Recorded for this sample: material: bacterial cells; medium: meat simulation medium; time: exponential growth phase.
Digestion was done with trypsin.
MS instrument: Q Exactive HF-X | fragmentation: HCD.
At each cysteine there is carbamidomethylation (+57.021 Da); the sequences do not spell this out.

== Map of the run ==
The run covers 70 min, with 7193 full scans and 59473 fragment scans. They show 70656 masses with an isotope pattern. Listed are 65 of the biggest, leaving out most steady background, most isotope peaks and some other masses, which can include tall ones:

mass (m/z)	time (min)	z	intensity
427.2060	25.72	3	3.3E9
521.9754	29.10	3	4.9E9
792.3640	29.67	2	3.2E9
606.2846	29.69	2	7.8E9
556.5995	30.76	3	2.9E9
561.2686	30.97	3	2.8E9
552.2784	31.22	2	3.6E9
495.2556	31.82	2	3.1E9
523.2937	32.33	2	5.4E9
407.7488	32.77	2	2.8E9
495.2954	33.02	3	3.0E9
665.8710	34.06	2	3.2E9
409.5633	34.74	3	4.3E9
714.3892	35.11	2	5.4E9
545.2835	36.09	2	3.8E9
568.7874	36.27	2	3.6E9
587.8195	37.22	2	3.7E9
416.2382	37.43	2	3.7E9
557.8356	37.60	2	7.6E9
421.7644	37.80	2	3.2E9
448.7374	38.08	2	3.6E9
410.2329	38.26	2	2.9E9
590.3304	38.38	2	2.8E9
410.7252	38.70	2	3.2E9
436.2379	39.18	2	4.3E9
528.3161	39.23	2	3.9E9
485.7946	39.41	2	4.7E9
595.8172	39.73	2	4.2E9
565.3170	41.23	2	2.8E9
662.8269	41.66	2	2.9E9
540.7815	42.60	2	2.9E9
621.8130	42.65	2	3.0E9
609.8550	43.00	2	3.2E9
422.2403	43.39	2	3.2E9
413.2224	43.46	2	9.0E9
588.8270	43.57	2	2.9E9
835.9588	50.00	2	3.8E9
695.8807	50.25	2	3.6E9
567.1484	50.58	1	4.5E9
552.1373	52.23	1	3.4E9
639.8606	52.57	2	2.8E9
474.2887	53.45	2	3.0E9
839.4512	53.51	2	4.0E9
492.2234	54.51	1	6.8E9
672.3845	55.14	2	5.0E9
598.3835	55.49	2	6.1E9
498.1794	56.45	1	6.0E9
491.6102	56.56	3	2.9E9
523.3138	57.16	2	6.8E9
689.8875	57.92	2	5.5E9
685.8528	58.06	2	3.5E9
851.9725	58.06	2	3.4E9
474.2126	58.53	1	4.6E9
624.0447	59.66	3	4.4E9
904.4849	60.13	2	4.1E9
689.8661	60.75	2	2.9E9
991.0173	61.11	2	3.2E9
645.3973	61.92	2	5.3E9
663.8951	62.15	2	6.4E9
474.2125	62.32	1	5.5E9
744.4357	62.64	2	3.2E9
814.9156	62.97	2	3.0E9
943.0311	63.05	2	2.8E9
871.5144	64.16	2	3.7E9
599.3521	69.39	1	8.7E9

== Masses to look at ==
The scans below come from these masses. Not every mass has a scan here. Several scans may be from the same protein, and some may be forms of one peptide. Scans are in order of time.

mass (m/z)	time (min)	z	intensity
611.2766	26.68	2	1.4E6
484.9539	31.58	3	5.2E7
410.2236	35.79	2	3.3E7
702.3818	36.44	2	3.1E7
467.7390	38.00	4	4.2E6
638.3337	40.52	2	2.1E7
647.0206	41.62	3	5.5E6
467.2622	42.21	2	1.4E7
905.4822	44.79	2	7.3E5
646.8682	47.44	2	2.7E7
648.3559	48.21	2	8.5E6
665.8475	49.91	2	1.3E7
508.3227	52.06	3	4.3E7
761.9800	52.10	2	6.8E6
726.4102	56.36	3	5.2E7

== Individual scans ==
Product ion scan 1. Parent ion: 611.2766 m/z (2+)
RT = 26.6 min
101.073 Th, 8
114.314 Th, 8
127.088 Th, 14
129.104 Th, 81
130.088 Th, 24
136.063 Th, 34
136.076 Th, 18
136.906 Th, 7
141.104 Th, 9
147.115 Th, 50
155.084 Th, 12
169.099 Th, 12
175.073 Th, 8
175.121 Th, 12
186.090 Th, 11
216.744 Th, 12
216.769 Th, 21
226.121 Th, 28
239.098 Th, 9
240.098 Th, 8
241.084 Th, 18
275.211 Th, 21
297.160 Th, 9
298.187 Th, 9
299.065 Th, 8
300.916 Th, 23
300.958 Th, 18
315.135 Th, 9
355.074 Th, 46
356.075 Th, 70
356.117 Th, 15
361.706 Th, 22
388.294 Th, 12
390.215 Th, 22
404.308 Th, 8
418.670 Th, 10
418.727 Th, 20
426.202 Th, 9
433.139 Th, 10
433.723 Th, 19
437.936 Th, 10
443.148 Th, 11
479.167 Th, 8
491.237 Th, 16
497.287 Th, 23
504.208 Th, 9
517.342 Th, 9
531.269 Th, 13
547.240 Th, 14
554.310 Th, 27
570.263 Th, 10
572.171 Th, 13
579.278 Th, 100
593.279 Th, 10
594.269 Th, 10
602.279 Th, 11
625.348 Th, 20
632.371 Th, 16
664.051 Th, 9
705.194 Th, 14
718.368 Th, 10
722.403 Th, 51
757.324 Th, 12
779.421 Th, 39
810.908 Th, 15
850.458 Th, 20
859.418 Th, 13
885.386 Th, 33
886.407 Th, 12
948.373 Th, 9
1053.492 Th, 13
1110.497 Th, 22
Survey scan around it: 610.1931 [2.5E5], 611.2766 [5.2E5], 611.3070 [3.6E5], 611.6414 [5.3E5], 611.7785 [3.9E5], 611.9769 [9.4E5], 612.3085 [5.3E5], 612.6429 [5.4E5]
Best candidate: [-17.0265]-QEDSM[+15.9949]DELKK
ID confidence: high
Interpreted peaks: {"y1": 147.12, "y2": 275.21, "y3": 388.29, "y4": 517.34, "y5": 632.37, "y6": 779.42, "y7++": 433.72, "y8++": 491.24, "y9": 1110.50, "b2": 241.08, "b3": 356.12, "b4": 443.15, "b6": 705.19, "y1-H2O": 129.10, "y1-NH3": 130.09, "y9-NH3++": 547.24, "b5-H2O": 572.17, "p-CH4SO++": 579.28, "p-H2O++": 602.28, "immonium Q": 101.07}

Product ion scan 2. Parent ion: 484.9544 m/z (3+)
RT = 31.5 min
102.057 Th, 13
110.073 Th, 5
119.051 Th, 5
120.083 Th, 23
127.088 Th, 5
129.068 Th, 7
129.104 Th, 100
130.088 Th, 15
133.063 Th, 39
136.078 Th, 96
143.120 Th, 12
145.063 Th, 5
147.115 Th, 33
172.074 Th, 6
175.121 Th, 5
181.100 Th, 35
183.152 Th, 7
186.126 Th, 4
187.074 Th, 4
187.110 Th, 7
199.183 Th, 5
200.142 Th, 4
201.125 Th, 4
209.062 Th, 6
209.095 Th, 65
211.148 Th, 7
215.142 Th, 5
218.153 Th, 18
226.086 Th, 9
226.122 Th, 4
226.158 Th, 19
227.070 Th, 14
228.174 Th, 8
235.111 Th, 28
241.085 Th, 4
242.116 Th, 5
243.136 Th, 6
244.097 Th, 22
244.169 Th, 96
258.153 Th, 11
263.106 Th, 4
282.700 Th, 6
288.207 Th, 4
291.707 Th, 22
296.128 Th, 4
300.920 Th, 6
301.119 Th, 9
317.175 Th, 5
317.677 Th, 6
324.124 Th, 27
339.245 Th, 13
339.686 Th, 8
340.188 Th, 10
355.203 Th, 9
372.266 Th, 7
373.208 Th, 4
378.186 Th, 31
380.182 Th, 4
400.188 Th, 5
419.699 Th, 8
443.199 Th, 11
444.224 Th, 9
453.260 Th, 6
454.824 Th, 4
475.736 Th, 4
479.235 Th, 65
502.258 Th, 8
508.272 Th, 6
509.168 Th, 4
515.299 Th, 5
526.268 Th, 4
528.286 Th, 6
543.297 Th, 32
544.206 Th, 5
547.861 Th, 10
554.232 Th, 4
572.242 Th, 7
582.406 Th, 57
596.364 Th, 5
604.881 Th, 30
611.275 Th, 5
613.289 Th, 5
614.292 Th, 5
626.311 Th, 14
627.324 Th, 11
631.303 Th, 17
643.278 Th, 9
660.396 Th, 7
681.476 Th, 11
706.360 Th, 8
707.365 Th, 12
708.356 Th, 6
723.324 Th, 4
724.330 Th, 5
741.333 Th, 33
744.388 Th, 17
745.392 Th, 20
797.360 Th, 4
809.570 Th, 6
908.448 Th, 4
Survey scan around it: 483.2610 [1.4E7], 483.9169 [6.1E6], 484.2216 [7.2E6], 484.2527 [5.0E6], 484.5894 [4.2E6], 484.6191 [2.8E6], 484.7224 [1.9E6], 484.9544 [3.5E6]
Best candidate: DQNGEVKVPLKPK isolated at M+1
ID confidence: high
Interpreted peaks: {"y1": 147.12, "y2": 244.17, "y3": 372.27, "y5": 582.41, "y5++": 291.71, "y6": 681.48, "y7": 809.57, "y8++": 454.82, "y10++": 547.86, "y11++": 604.88, "b2": 244.10, "b5": 544.21, "b6": 643.28, "y1-H2O": 129.10, "y1-NH3": 130.09, "y2-H2O": 226.16, "y11-NH3++": 596.36, "y12-NH3++": 660.40, "b2-H2O": 226.09, "b2-NH3": 227.07, "b9-NH3++": 475.74, "internal NGE": 301.12, "internal PLK": 339.25, "internal NGEV": 400.19, "immonium E": 102.06}

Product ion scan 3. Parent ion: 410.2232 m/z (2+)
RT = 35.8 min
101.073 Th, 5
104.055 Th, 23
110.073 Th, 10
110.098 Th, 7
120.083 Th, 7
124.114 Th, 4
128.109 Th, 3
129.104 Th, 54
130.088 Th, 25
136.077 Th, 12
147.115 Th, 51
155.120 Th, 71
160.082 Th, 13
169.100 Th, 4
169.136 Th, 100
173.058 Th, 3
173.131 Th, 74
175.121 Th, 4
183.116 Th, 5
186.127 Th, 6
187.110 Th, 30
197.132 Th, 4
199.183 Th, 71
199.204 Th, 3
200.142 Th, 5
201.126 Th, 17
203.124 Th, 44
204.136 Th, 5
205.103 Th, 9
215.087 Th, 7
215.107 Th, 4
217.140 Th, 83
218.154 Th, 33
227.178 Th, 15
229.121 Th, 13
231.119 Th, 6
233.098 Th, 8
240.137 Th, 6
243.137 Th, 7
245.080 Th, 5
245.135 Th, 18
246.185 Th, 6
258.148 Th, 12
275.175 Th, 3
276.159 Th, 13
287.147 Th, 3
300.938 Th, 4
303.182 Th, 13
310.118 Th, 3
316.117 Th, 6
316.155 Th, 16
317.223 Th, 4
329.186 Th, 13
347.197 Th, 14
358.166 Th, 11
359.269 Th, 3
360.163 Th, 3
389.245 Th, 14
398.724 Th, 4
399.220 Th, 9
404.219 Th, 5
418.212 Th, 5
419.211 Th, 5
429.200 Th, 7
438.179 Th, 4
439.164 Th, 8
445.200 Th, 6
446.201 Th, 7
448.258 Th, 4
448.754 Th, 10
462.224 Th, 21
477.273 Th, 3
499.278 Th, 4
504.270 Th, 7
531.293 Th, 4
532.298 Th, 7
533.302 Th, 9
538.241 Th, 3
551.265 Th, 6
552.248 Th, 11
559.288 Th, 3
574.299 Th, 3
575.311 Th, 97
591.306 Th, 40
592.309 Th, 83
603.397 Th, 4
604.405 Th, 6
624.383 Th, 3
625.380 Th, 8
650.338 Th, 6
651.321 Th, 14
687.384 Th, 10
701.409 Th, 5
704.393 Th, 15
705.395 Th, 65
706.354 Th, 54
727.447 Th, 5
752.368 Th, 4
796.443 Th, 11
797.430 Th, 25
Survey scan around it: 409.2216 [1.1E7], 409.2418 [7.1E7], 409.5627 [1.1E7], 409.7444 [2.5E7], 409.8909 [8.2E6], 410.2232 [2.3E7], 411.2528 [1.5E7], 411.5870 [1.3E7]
Best candidate: LMLDEAK
ID confidence: high
Interpreted peaks: {"y1": 147.12, "y2": 218.15, "y3": 347.20, "y4": 462.22, "y5": 575.31, "y6": 706.35, "b2": 245.14, "y1-H2O": 129.10, "y1-NH3": 130.09, "y2-H2O": 200.14, "y2-NH3": 201.13, "y3-H2O": 329.19, "y4-NH3": 445.20, "a2": 217.14, "internal DEA": 316.12, "internal LDE": 358.17, "internal MLD": 360.16, "immonium M": 104.06}

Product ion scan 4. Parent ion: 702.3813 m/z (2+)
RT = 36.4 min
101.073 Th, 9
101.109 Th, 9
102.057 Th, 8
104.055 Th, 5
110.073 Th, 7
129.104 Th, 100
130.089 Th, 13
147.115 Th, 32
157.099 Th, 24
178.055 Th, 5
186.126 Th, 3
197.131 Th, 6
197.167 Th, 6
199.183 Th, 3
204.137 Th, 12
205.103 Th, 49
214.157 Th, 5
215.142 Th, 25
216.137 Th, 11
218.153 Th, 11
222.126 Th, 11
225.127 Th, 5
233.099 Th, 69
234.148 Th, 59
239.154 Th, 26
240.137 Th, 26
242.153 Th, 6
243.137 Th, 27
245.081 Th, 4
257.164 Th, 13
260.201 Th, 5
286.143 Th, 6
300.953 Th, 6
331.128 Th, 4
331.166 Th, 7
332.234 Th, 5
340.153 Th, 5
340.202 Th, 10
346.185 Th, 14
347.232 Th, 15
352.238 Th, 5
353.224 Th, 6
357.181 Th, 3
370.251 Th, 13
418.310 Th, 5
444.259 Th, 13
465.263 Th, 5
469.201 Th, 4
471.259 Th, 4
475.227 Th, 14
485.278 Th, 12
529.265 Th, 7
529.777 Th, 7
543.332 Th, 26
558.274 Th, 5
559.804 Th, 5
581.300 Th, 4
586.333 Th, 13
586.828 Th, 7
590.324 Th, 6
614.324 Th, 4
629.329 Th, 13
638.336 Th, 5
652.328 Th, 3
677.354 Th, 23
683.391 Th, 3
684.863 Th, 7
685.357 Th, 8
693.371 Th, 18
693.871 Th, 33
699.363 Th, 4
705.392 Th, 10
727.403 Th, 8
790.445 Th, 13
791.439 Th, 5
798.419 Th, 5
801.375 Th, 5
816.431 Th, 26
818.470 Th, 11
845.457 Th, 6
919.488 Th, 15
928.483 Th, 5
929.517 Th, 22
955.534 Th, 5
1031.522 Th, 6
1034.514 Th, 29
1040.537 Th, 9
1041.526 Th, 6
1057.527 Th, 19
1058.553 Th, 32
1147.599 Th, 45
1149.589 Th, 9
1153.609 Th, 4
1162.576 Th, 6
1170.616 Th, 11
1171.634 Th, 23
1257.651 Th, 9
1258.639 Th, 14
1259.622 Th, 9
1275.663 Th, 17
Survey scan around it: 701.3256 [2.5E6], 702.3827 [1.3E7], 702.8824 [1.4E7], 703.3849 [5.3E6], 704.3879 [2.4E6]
Best candidate: KQLDELSNEISK
ID confidence: high
Interpreted peaks: {"y1": 147.12, "y2": 234.15, "y3": 347.23, "y5": 590.32, "y6": 677.35, "y7": 790.45, "y8": 919.49, "y9": 1034.51, "y10": 1147.60, "y11": 1275.66, "y11++": 638.34, "b2": 257.16, "b3": 370.25, "b4": 485.28, "b5": 614.32, "b6": 727.40, "b8": 928.48, "b9": 1057.53, "b9++": 529.27, "b10": 1170.62, "b11": 1257.65, "b11++": 629.33, "y1-H2O": 129.10, "y1-NH3": 130.09, "y2-H2O": 216.14, "y11-NH3": 1258.64, "b2-H2O": 239.15, "b2-NH3": 240.14, "b3-H2O": 352.24, "b3-NH3": 353.22, "a1": 101.11, "p-H2O++": 693.37, "p-NH3++": 693.87, "internal QL-CO": 214.16, "internal EL-CO": 215.14, "internal EL-H2O": 225.13, "internal QL": 242.15, "internal EL": 243.14, "internal DE": 245.08, "internal SNE": 331.13, "internal QLD": 357.18, "immonium Q": 101.07, "immonium E": 102.06}
Probably mixed in: TMIELDGTPNKGK [z=2] - y2 204.14, b2 233.10, y3 332.23, b3 346.19, b4 475.23, y5 543.33, y8 816.43, y9 929.52

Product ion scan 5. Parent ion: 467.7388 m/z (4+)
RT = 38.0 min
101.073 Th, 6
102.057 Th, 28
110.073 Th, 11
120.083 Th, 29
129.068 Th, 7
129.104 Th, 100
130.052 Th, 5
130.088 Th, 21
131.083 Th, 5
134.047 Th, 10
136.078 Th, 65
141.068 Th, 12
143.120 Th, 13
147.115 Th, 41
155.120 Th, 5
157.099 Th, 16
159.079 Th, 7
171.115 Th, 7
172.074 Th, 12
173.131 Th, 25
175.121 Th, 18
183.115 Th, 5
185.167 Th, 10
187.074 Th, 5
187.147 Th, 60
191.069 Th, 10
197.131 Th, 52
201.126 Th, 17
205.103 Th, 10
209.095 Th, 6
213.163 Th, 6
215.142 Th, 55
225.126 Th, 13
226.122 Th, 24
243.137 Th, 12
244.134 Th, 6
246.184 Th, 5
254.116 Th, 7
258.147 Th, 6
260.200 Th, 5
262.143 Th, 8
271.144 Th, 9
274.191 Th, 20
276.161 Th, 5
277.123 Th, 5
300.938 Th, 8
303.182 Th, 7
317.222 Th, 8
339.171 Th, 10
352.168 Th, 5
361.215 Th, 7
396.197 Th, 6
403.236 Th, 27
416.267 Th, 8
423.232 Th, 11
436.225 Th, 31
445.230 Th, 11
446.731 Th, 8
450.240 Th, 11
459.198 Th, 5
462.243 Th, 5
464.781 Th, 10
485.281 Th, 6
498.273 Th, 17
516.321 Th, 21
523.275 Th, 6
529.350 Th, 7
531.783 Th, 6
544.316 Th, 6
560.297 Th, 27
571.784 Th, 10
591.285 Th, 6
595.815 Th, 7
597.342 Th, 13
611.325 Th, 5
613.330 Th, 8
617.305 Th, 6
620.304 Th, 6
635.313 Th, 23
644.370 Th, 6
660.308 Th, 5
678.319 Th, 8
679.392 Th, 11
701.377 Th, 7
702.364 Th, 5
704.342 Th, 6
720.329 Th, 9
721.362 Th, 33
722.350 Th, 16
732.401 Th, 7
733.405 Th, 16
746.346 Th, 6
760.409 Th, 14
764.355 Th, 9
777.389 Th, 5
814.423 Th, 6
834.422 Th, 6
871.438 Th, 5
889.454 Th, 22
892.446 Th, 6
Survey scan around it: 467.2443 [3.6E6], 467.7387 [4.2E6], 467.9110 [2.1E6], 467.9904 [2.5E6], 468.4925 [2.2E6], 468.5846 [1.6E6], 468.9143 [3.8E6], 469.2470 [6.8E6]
Best candidate: ADKFESAGGIKEPDFEK
ID confidence: low
Other possibilities: ADKFESAGGLKEPDFEK, low
These differ only by I and L, which have the same mass.
Interpreted peaks, taking the likeliest candidate: {"y1": 147.12, "y2": 276.16, "y3": 423.23, "y5": 635.31, "y6": 764.36, "y7": 892.45, "y7++": 446.73, "y9++": 531.78, "y10++": 560.30, "y11++": 595.82, "y14++": 777.39, "b2": 187.07, "b4": 462.24, "b5": 591.29, "b6": 678.32, "y1-H2O": 129.10, "y1-NH3": 130.09, "y2-H2O": 258.15, "y5-H2O": 617.31, "y6-H2O": 746.35, "y9-NH3++": 523.28, "b6-H2O": 660.31, "a2": 159.08, "immonium E": 102.06, "immonium F": 120.08}
Probably mixed in: ELNGVEYVHVDK [z=3] - b2 243.14, y2 262.14, y3 361.22, y4 498.27, y5 597.34, y6 760.41, y7 889.45

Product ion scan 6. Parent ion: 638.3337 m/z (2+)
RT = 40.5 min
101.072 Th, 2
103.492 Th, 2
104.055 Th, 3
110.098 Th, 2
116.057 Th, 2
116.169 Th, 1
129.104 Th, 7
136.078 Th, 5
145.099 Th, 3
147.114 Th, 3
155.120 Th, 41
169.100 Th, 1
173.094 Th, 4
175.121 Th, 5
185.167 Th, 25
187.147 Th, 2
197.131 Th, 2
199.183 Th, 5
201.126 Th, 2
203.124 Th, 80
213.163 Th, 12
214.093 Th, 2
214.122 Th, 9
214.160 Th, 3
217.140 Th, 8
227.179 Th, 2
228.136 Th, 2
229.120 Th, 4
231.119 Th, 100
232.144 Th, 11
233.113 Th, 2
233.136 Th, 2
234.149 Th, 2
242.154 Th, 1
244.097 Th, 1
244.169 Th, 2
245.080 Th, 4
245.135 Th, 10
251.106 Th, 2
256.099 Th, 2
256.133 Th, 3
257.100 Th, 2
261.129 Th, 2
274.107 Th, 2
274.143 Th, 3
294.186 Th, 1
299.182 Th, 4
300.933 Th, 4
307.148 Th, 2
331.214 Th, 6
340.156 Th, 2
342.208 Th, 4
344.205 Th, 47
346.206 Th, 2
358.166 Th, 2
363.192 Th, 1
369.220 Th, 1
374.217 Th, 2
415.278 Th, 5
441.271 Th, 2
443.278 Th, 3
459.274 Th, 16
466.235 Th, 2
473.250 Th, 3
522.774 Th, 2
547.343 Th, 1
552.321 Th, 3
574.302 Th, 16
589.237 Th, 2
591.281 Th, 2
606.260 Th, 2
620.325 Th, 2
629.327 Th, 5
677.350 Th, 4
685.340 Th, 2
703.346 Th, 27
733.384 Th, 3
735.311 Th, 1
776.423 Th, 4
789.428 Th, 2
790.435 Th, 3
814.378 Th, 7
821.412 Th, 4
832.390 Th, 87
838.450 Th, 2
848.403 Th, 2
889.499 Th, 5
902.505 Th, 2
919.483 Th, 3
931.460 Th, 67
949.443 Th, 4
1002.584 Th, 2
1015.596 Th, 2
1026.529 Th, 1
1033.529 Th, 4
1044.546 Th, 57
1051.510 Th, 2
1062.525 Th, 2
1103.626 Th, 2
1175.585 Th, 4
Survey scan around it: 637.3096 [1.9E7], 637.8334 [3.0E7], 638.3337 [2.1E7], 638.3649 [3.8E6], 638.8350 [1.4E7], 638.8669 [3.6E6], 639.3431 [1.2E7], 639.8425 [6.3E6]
Best candidate: VMLVEEDQVGR isolated at M+1
ID confidence: fairly high
Interpreted peaks: {"y1": 175.12, "y2": 232.14, "y3": 331.21, "y4": 459.27, "y5": 574.30, "y6": 703.35, "y7": 832.39, "y8": 931.46, "y8++": 466.24, "y9": 1044.55, "y9++": 522.77, "y10": 1175.59, "b2": 231.12, "b3": 344.21, "b4": 443.28, "y6-H2O": 685.34, "y7-H2O": 814.38, "y9-H2O": 1026.53, "a2": 203.12, "a4": 415.28, "internal LV-CO": 185.17, "internal VE-CO": 201.13, "internal LV": 213.16, "internal ML-CO": 217.14, "internal QV": 228.14, "internal VE": 229.12, "internal DQ": 244.10, "internal ED": 245.08, "internal ML": 245.14, "internal VEE-H2O": 340.16, "internal LVE": 342.21, "internal VEE": 358.17, "internal MLVE": 473.25, "immonium Q": 101.07, "immonium M": 104.06}
Probably mixed in: TATLLNDRFPK [z=2] - y1 147.11, b2 173.09, y2 244.17, b3 274.14, y4 547.34, y7 889.50, y8 1002.58

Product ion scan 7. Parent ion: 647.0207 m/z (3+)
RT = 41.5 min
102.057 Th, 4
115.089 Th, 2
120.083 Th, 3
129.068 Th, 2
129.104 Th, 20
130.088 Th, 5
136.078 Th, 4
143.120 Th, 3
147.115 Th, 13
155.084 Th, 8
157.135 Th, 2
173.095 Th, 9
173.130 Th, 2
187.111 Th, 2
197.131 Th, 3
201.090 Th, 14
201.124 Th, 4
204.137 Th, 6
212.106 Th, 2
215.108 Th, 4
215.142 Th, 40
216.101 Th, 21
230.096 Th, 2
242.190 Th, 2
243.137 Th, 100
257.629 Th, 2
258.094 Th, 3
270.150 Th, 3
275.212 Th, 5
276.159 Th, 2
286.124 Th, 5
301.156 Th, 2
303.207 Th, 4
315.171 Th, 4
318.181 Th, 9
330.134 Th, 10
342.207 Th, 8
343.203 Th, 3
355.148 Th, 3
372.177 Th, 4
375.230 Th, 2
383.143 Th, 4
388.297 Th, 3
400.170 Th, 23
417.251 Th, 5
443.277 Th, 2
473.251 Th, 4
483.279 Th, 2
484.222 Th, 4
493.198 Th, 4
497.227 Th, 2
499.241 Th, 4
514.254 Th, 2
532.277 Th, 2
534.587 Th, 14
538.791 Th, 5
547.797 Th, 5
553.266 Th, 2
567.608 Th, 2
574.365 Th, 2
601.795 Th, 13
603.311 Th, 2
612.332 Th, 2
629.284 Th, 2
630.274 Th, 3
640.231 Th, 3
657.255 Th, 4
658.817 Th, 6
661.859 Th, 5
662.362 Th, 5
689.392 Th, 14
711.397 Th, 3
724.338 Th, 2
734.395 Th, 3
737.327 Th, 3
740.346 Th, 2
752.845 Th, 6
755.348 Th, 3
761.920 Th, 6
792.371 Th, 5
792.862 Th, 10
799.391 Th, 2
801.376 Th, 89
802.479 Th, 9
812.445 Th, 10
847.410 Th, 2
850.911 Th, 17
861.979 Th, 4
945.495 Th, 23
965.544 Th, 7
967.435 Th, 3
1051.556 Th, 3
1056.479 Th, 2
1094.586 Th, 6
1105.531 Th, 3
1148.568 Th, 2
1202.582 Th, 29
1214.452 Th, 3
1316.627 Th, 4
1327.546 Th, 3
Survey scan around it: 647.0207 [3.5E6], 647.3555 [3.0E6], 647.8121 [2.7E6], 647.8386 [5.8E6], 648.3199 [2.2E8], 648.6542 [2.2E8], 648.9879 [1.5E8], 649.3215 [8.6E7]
Best candidate: TNVTTVGTIFDKADEAKK isolated at M+1
ID confidence: fairly high
Interpreted peaks: {"y1": 147.12, "y2": 275.21, "y9": 1051.56, "y12++": 661.86, "y13++": 711.40, "y14++": 761.92, "y15++": 812.45, "y16++": 861.98, "b2": 216.10, "b3": 315.17, "y1-H2O": 129.10, "y1-NH3": 130.09, "immonium E": 102.06, "immonium F": 120.08, "y12++ M+1": 662.36}

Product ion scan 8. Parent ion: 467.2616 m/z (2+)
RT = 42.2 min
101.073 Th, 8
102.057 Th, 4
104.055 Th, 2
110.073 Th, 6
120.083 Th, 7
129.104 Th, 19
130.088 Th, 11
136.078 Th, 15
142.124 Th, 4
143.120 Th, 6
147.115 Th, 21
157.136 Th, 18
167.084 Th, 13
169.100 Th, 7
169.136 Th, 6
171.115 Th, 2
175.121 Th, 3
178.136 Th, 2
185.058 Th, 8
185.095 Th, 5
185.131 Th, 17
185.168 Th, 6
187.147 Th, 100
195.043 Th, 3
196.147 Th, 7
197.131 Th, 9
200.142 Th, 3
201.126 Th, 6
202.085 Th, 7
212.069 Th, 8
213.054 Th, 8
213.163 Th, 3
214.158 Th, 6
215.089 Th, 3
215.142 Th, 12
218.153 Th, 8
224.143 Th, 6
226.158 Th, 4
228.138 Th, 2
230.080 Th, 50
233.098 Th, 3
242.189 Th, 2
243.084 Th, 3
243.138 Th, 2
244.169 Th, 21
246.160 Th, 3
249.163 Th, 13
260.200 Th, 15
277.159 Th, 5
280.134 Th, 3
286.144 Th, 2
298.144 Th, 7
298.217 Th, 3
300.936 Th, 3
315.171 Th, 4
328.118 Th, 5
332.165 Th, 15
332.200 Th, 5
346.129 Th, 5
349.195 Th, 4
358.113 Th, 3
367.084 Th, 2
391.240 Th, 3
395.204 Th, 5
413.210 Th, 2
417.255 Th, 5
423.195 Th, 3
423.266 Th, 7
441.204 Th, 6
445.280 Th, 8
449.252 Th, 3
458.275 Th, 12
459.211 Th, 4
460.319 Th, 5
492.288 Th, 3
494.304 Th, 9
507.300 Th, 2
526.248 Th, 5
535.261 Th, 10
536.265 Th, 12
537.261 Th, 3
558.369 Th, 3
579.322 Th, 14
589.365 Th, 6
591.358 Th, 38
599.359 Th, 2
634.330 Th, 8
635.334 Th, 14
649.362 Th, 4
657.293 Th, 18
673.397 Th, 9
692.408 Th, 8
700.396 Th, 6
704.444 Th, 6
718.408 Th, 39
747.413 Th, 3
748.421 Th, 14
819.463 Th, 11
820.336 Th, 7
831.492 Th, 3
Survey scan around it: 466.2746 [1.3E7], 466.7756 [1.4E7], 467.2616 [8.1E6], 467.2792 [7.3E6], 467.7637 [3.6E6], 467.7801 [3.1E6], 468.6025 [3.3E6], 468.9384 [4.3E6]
Best candidate: DNLPAYLK
ID confidence: high
Interpreted peaks: {"y1": 147.12, "y2": 260.20, "y3": 423.27, "y4": 494.30, "y5": 591.36, "y6": 704.44, "b2": 230.08, "y1-H2O": 129.10, "y1-NH3": 130.09, "y2-H2O": 242.19, "b2-H2O": 212.07, "b2-NH3": 213.05, "b4-NH3": 423.20, "b6-NH3": 657.29, "a2": 202.09, "a3": 315.17, "internal PAY": 332.17, "immonium Y": 136.08}

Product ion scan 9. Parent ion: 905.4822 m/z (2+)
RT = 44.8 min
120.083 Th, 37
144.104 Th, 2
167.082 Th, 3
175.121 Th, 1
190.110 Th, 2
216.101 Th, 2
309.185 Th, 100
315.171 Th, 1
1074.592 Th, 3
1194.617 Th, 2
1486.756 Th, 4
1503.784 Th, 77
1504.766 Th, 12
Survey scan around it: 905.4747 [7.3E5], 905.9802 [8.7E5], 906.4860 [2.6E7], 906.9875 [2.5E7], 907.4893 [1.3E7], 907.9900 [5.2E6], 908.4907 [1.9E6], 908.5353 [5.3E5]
Best candidate: TNVTTVGTIFDKADEAK
ID confidence: low
Interpreted peaks: {"y11": 1194.62, "b2": 216.10, "b3": 315.17, "immonium F": 120.08}

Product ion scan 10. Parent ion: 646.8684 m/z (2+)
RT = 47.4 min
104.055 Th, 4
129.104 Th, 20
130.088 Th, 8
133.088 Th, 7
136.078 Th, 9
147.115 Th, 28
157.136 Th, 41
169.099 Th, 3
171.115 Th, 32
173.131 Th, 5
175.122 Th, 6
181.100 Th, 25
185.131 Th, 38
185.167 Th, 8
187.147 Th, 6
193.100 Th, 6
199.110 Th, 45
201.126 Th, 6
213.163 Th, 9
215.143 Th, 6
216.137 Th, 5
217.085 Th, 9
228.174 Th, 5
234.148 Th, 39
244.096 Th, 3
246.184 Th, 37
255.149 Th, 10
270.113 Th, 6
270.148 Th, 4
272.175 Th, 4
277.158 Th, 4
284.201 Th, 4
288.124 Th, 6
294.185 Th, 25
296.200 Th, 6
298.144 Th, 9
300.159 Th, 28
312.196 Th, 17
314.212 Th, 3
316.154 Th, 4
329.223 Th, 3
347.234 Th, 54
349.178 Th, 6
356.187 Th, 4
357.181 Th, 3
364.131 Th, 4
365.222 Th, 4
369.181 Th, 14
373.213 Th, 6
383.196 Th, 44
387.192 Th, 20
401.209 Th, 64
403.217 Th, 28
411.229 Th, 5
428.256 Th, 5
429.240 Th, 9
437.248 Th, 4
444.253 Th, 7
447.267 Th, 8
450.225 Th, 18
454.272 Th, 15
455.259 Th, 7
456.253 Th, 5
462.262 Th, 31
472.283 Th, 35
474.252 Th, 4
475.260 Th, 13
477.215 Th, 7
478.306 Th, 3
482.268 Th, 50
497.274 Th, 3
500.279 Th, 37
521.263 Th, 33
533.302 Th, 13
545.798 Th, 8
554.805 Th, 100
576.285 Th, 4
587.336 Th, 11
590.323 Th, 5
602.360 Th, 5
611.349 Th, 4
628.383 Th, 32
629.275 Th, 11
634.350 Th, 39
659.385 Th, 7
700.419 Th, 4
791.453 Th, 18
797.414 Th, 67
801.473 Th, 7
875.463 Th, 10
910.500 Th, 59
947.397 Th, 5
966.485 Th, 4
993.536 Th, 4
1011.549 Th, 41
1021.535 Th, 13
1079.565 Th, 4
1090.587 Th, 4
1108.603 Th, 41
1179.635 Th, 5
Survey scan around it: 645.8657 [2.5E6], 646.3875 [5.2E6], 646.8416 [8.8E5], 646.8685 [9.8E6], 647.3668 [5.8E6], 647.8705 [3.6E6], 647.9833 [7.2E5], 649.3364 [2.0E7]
Best candidate: IAPTLYLATDSK
ID confidence: high
Interpreted peaks: {"y1": 147.12, "y2": 234.15, "y3": 349.18, "y4": 450.23, "y5": 521.26, "y6": 634.35, "y7": 797.41, "y8": 910.50, "y9": 1011.55, "y10": 1108.60, "y10++": 554.81, "y11": 1179.64, "y11++": 590.32, "b2": 185.13, "b6": 659.39, "y1-H2O": 129.10, "y1-NH3": 130.09, "y2-H2O": 216.14, "y9-H2O": 993.54, "y9-H2O++": 497.27, "y10-H2O": 1090.59, "y10-H2O++": 545.80, "b4-H2O": 365.22, "b5-H2O": 478.31, "a2": 157.14, "internal ATD-H2O": 270.11, "internal APT": 270.15, "internal ATD": 288.12, "internal PTL-H2O": 294.19, "internal PTL": 312.20, "internal LATD": 401.21, "internal PTLY": 475.26, "immonium Y": 136.08}

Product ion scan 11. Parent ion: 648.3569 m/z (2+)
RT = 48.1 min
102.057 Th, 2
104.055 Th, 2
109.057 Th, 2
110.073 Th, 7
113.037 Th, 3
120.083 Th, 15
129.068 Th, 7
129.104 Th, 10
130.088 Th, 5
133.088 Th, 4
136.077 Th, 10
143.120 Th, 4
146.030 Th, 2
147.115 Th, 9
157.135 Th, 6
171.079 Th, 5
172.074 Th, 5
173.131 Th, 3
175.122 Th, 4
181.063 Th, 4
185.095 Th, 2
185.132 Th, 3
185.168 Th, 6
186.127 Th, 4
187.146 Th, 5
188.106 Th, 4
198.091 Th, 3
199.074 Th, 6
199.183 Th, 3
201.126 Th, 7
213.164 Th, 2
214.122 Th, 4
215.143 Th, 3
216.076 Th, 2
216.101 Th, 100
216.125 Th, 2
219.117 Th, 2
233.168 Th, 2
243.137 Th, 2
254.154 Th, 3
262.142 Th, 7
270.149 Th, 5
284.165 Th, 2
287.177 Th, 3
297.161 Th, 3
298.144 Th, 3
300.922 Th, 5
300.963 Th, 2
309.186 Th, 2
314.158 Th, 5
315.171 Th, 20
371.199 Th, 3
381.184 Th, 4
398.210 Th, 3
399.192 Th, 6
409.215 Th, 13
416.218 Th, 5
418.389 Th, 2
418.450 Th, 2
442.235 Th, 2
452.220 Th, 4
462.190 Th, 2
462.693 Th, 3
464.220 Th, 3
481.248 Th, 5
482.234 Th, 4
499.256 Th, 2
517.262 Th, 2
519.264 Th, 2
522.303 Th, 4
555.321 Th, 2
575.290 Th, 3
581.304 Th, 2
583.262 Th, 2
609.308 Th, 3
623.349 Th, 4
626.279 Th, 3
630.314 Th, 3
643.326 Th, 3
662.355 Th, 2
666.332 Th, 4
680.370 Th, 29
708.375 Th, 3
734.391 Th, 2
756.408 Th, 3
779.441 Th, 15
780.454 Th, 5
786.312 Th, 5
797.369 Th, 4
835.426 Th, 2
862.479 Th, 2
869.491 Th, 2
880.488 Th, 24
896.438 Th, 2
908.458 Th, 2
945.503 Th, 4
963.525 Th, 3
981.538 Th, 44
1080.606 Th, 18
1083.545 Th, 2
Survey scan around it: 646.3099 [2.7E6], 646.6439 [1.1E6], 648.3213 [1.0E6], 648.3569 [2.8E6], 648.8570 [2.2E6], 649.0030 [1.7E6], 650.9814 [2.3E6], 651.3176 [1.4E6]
Best candidate: TNVTTVGTIFDK
ID confidence: high
Interpreted peaks: {"y1": 147.12, "y2": 262.14, "y3": 409.22, "y4": 522.30, "y5": 623.35, "y6": 680.37, "y7": 779.44, "y8": 880.49, "y9": 981.54, "y10": 1080.61, "b2": 216.10, "b3": 315.17, "b4": 416.22, "b5": 517.26, "y1-H2O": 129.10, "y1-NH3": 130.09, "y6-H2O": 662.36, "y8-H2O": 862.48, "y9-H2O": 963.53, "b2-H2O": 198.09, "b2-NH3": 199.07, "b3-H2O": 297.16, "b3-NH3": 298.14, "b4-H2O": 398.21, "b4-NH3": 399.19, "b5-H2O": 499.26, "b9-H2O": 869.49, "a2": 188.11, "a3": 287.18, "internal VT-CO": 173.13, "internal NV-CO": 186.13, "internal TI-CO": 187.15, "internal VT": 201.13, "internal NV": 214.12, "internal TI": 215.14, "immonium F": 120.08}

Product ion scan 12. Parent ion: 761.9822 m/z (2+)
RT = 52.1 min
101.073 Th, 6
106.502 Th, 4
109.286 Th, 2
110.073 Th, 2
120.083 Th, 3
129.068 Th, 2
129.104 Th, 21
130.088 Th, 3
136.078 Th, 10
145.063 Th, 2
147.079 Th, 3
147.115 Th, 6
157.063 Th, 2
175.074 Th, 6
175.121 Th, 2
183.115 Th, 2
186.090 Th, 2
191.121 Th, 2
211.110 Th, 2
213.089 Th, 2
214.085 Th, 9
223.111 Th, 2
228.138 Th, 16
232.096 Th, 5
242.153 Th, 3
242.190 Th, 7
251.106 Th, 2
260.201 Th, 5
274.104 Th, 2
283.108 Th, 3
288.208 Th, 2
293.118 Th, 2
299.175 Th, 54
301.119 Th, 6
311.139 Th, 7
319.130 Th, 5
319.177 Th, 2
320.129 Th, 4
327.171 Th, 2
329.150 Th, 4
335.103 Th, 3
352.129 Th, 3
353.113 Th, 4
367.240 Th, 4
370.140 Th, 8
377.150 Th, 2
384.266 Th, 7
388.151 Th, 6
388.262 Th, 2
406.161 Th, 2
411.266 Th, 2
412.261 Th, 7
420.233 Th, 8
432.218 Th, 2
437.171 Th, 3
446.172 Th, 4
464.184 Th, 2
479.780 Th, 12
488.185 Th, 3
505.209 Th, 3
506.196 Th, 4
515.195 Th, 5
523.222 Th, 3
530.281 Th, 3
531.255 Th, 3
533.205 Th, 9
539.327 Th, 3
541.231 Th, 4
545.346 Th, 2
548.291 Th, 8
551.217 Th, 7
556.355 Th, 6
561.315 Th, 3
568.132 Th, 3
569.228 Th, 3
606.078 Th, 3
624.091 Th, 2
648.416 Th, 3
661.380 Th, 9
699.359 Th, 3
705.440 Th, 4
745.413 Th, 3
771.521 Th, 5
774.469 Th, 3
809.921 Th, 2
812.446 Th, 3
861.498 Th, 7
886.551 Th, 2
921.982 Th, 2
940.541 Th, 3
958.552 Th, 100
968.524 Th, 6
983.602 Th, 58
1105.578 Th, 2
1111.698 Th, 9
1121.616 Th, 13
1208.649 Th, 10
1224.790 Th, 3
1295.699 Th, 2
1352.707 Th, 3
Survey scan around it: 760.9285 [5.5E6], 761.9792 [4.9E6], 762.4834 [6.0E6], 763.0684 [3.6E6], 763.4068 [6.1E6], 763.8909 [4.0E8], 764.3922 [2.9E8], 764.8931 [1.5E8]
Best candidate: INALKPDLIIISGR
ID confidence: high
Interpreted peaks: {"y1": 175.12, "y3": 319.18, "y5": 545.35, "y7": 771.52, "y8": 886.55, "y9": 983.60, "y10": 1111.70, "y10++": 556.36, "y11": 1224.79, "y12++": 648.42, "y13++": 705.44, "b2": 228.14, "b3": 299.18, "b4": 412.26, "b2-NH3": 211.11, "a4": 384.27}

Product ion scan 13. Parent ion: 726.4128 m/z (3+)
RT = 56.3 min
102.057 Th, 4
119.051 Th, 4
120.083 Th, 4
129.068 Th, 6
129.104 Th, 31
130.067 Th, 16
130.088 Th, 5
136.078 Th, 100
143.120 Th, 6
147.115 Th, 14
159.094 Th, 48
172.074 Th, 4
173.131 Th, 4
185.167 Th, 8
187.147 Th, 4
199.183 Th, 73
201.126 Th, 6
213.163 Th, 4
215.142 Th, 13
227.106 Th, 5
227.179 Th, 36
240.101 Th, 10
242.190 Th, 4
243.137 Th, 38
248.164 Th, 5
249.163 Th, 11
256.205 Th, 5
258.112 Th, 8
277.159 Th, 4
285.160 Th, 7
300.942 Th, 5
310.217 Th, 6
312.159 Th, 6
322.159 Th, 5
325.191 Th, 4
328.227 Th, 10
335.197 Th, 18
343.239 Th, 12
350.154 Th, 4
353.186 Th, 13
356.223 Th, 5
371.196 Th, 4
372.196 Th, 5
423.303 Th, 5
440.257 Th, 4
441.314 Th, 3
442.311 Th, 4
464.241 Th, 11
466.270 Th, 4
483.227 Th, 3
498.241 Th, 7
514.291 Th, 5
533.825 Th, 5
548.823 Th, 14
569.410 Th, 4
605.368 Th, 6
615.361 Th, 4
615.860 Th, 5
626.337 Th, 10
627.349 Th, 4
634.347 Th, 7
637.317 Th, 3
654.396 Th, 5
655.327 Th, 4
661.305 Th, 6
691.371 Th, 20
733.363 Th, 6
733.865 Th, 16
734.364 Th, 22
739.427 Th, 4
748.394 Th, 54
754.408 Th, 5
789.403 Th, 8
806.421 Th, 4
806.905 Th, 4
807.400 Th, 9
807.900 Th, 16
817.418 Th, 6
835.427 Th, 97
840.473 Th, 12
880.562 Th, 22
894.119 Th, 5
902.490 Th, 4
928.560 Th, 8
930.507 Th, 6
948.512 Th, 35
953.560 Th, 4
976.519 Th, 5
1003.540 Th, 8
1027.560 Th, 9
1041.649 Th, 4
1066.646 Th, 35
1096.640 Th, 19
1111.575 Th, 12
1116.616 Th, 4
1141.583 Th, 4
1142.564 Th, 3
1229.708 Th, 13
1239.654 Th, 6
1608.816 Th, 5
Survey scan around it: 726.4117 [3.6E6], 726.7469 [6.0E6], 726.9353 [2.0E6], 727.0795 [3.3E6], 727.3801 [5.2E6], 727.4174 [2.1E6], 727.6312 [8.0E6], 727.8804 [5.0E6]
Best candidate: IITLKPDVWYLSGGGLESTK
ID confidence: high
Interpreted peaks: {"y1": 147.12, "y2": 248.16, "y3": 335.20, "y4": 464.24, "y6": 634.35, "y7": 691.37, "y8": 748.39, "y9": 835.43, "y10": 948.51, "y11": 1111.58, "y15": 1608.82, "b2": 227.18, "b3": 328.23, "b4": 441.31, "b5": 569.41, "b8": 880.56, "b9": 1066.65, "b9++": 533.83, "b10": 1229.71, "b10++": 615.36, "y1-H2O": 129.10, "y1-NH3": 130.09, "y9-H2O": 817.42, "y10-H2O": 930.51, "b3-H2O": 310.22, "b4-H2O": 423.30, "a2": 199.18, "internal GGG": 172.07, "internal LS-CO": 173.13, "internal IT-CO": 187.15, "internal LS": 201.13, "internal IT": 215.14, "internal LK": 242.19, "internal YL-CO": 249.16, "internal YL": 277.16, "internal GGGL": 285.16, "internal PDV": 312.16, "internal WY-CO": 322.16, "internal WY": 350.15, "internal KPDV": 440.26, "internal PDVW": 498.24, "internal PDVWY": 661.31, "immonium E": 102.06, "immonium Y": 136.08, "b10++ M+1": 615.86}
Probably mixed in: IELPSDELIVPVK [z=2] - b2 243.14, y3 343.24, b3 356.22, y4 442.31, y10 1096.64

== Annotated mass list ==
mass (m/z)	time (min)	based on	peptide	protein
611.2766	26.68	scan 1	[-17.0265]-QEDSM[+15.9949]DELKK	Iron ABC transporter substrate-binding protein (A0A7Z8CYP6)
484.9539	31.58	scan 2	DQNGEVKVPLKPK isolated at M+1	Iron ABC transporter substrate-binding protein (A0A7Z8CYP6)
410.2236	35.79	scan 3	LMLDEAK	Iron ABC transporter substrate-binding protein (A0A7Z8CYP6)
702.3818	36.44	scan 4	KQLDELSNEISK	Iron ABC transporter substrate-binding protein (A0A7Z8CYP6)
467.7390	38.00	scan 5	ADKFESAGGIKEPDFEK (I or L uncertain)	Iron ABC transporter substrate-binding protein (A0A7Z8CYP6)
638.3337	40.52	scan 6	VMLVEEDQVGR isolated at M+1	YwbE family protein (A0A4R9CMN8)
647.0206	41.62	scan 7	TNVTTVGTIFDKADEAKK isolated at M+1	Iron ABC transporter substrate-binding protein (A0A7Z8CYP6)
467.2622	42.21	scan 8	DNLPAYLK	Iron ABC transporter substrate-binding protein (A0A7Z8CYP6)
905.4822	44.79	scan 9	TNVTTVGTIFDKADEAK (uncertain)	Iron ABC transporter substrate-binding protein (A0A7Z8CYP6), if the peptide is right
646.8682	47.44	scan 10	IAPTLYLATDSK	Iron ABC transporter substrate-binding protein (A0A7Z8CYP6)
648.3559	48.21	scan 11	TNVTTVGTIFDK	Iron ABC transporter substrate-binding protein (A0A7Z8CYP6)
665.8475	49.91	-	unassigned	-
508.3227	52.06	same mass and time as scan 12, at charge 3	INALKPDLIIISGR	Iron ABC transporter substrate-binding protein (A0A7Z8CYP6)
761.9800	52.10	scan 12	INALKPDLIIISGR	Iron ABC transporter substrate-binding protein (A0A7Z8CYP6)
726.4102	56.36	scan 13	IITLKPDVWYLSGGGLESTK	Iron ABC transporter substrate-binding protein (A0A7Z8CYP6)

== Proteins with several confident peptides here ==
- Scans 1, 2, 3, 4, 5, 7, 8, 10, 11, 12 and 13: 11 peptides of Iron ABC transporter substrate-binding protein (CKN69_11955, A0A7Z8CYP6). These scans cover residues 44-56, 84-91, 95-147, 155-183 and 287-313 of its 317 residues. Scan 9 may belong here too.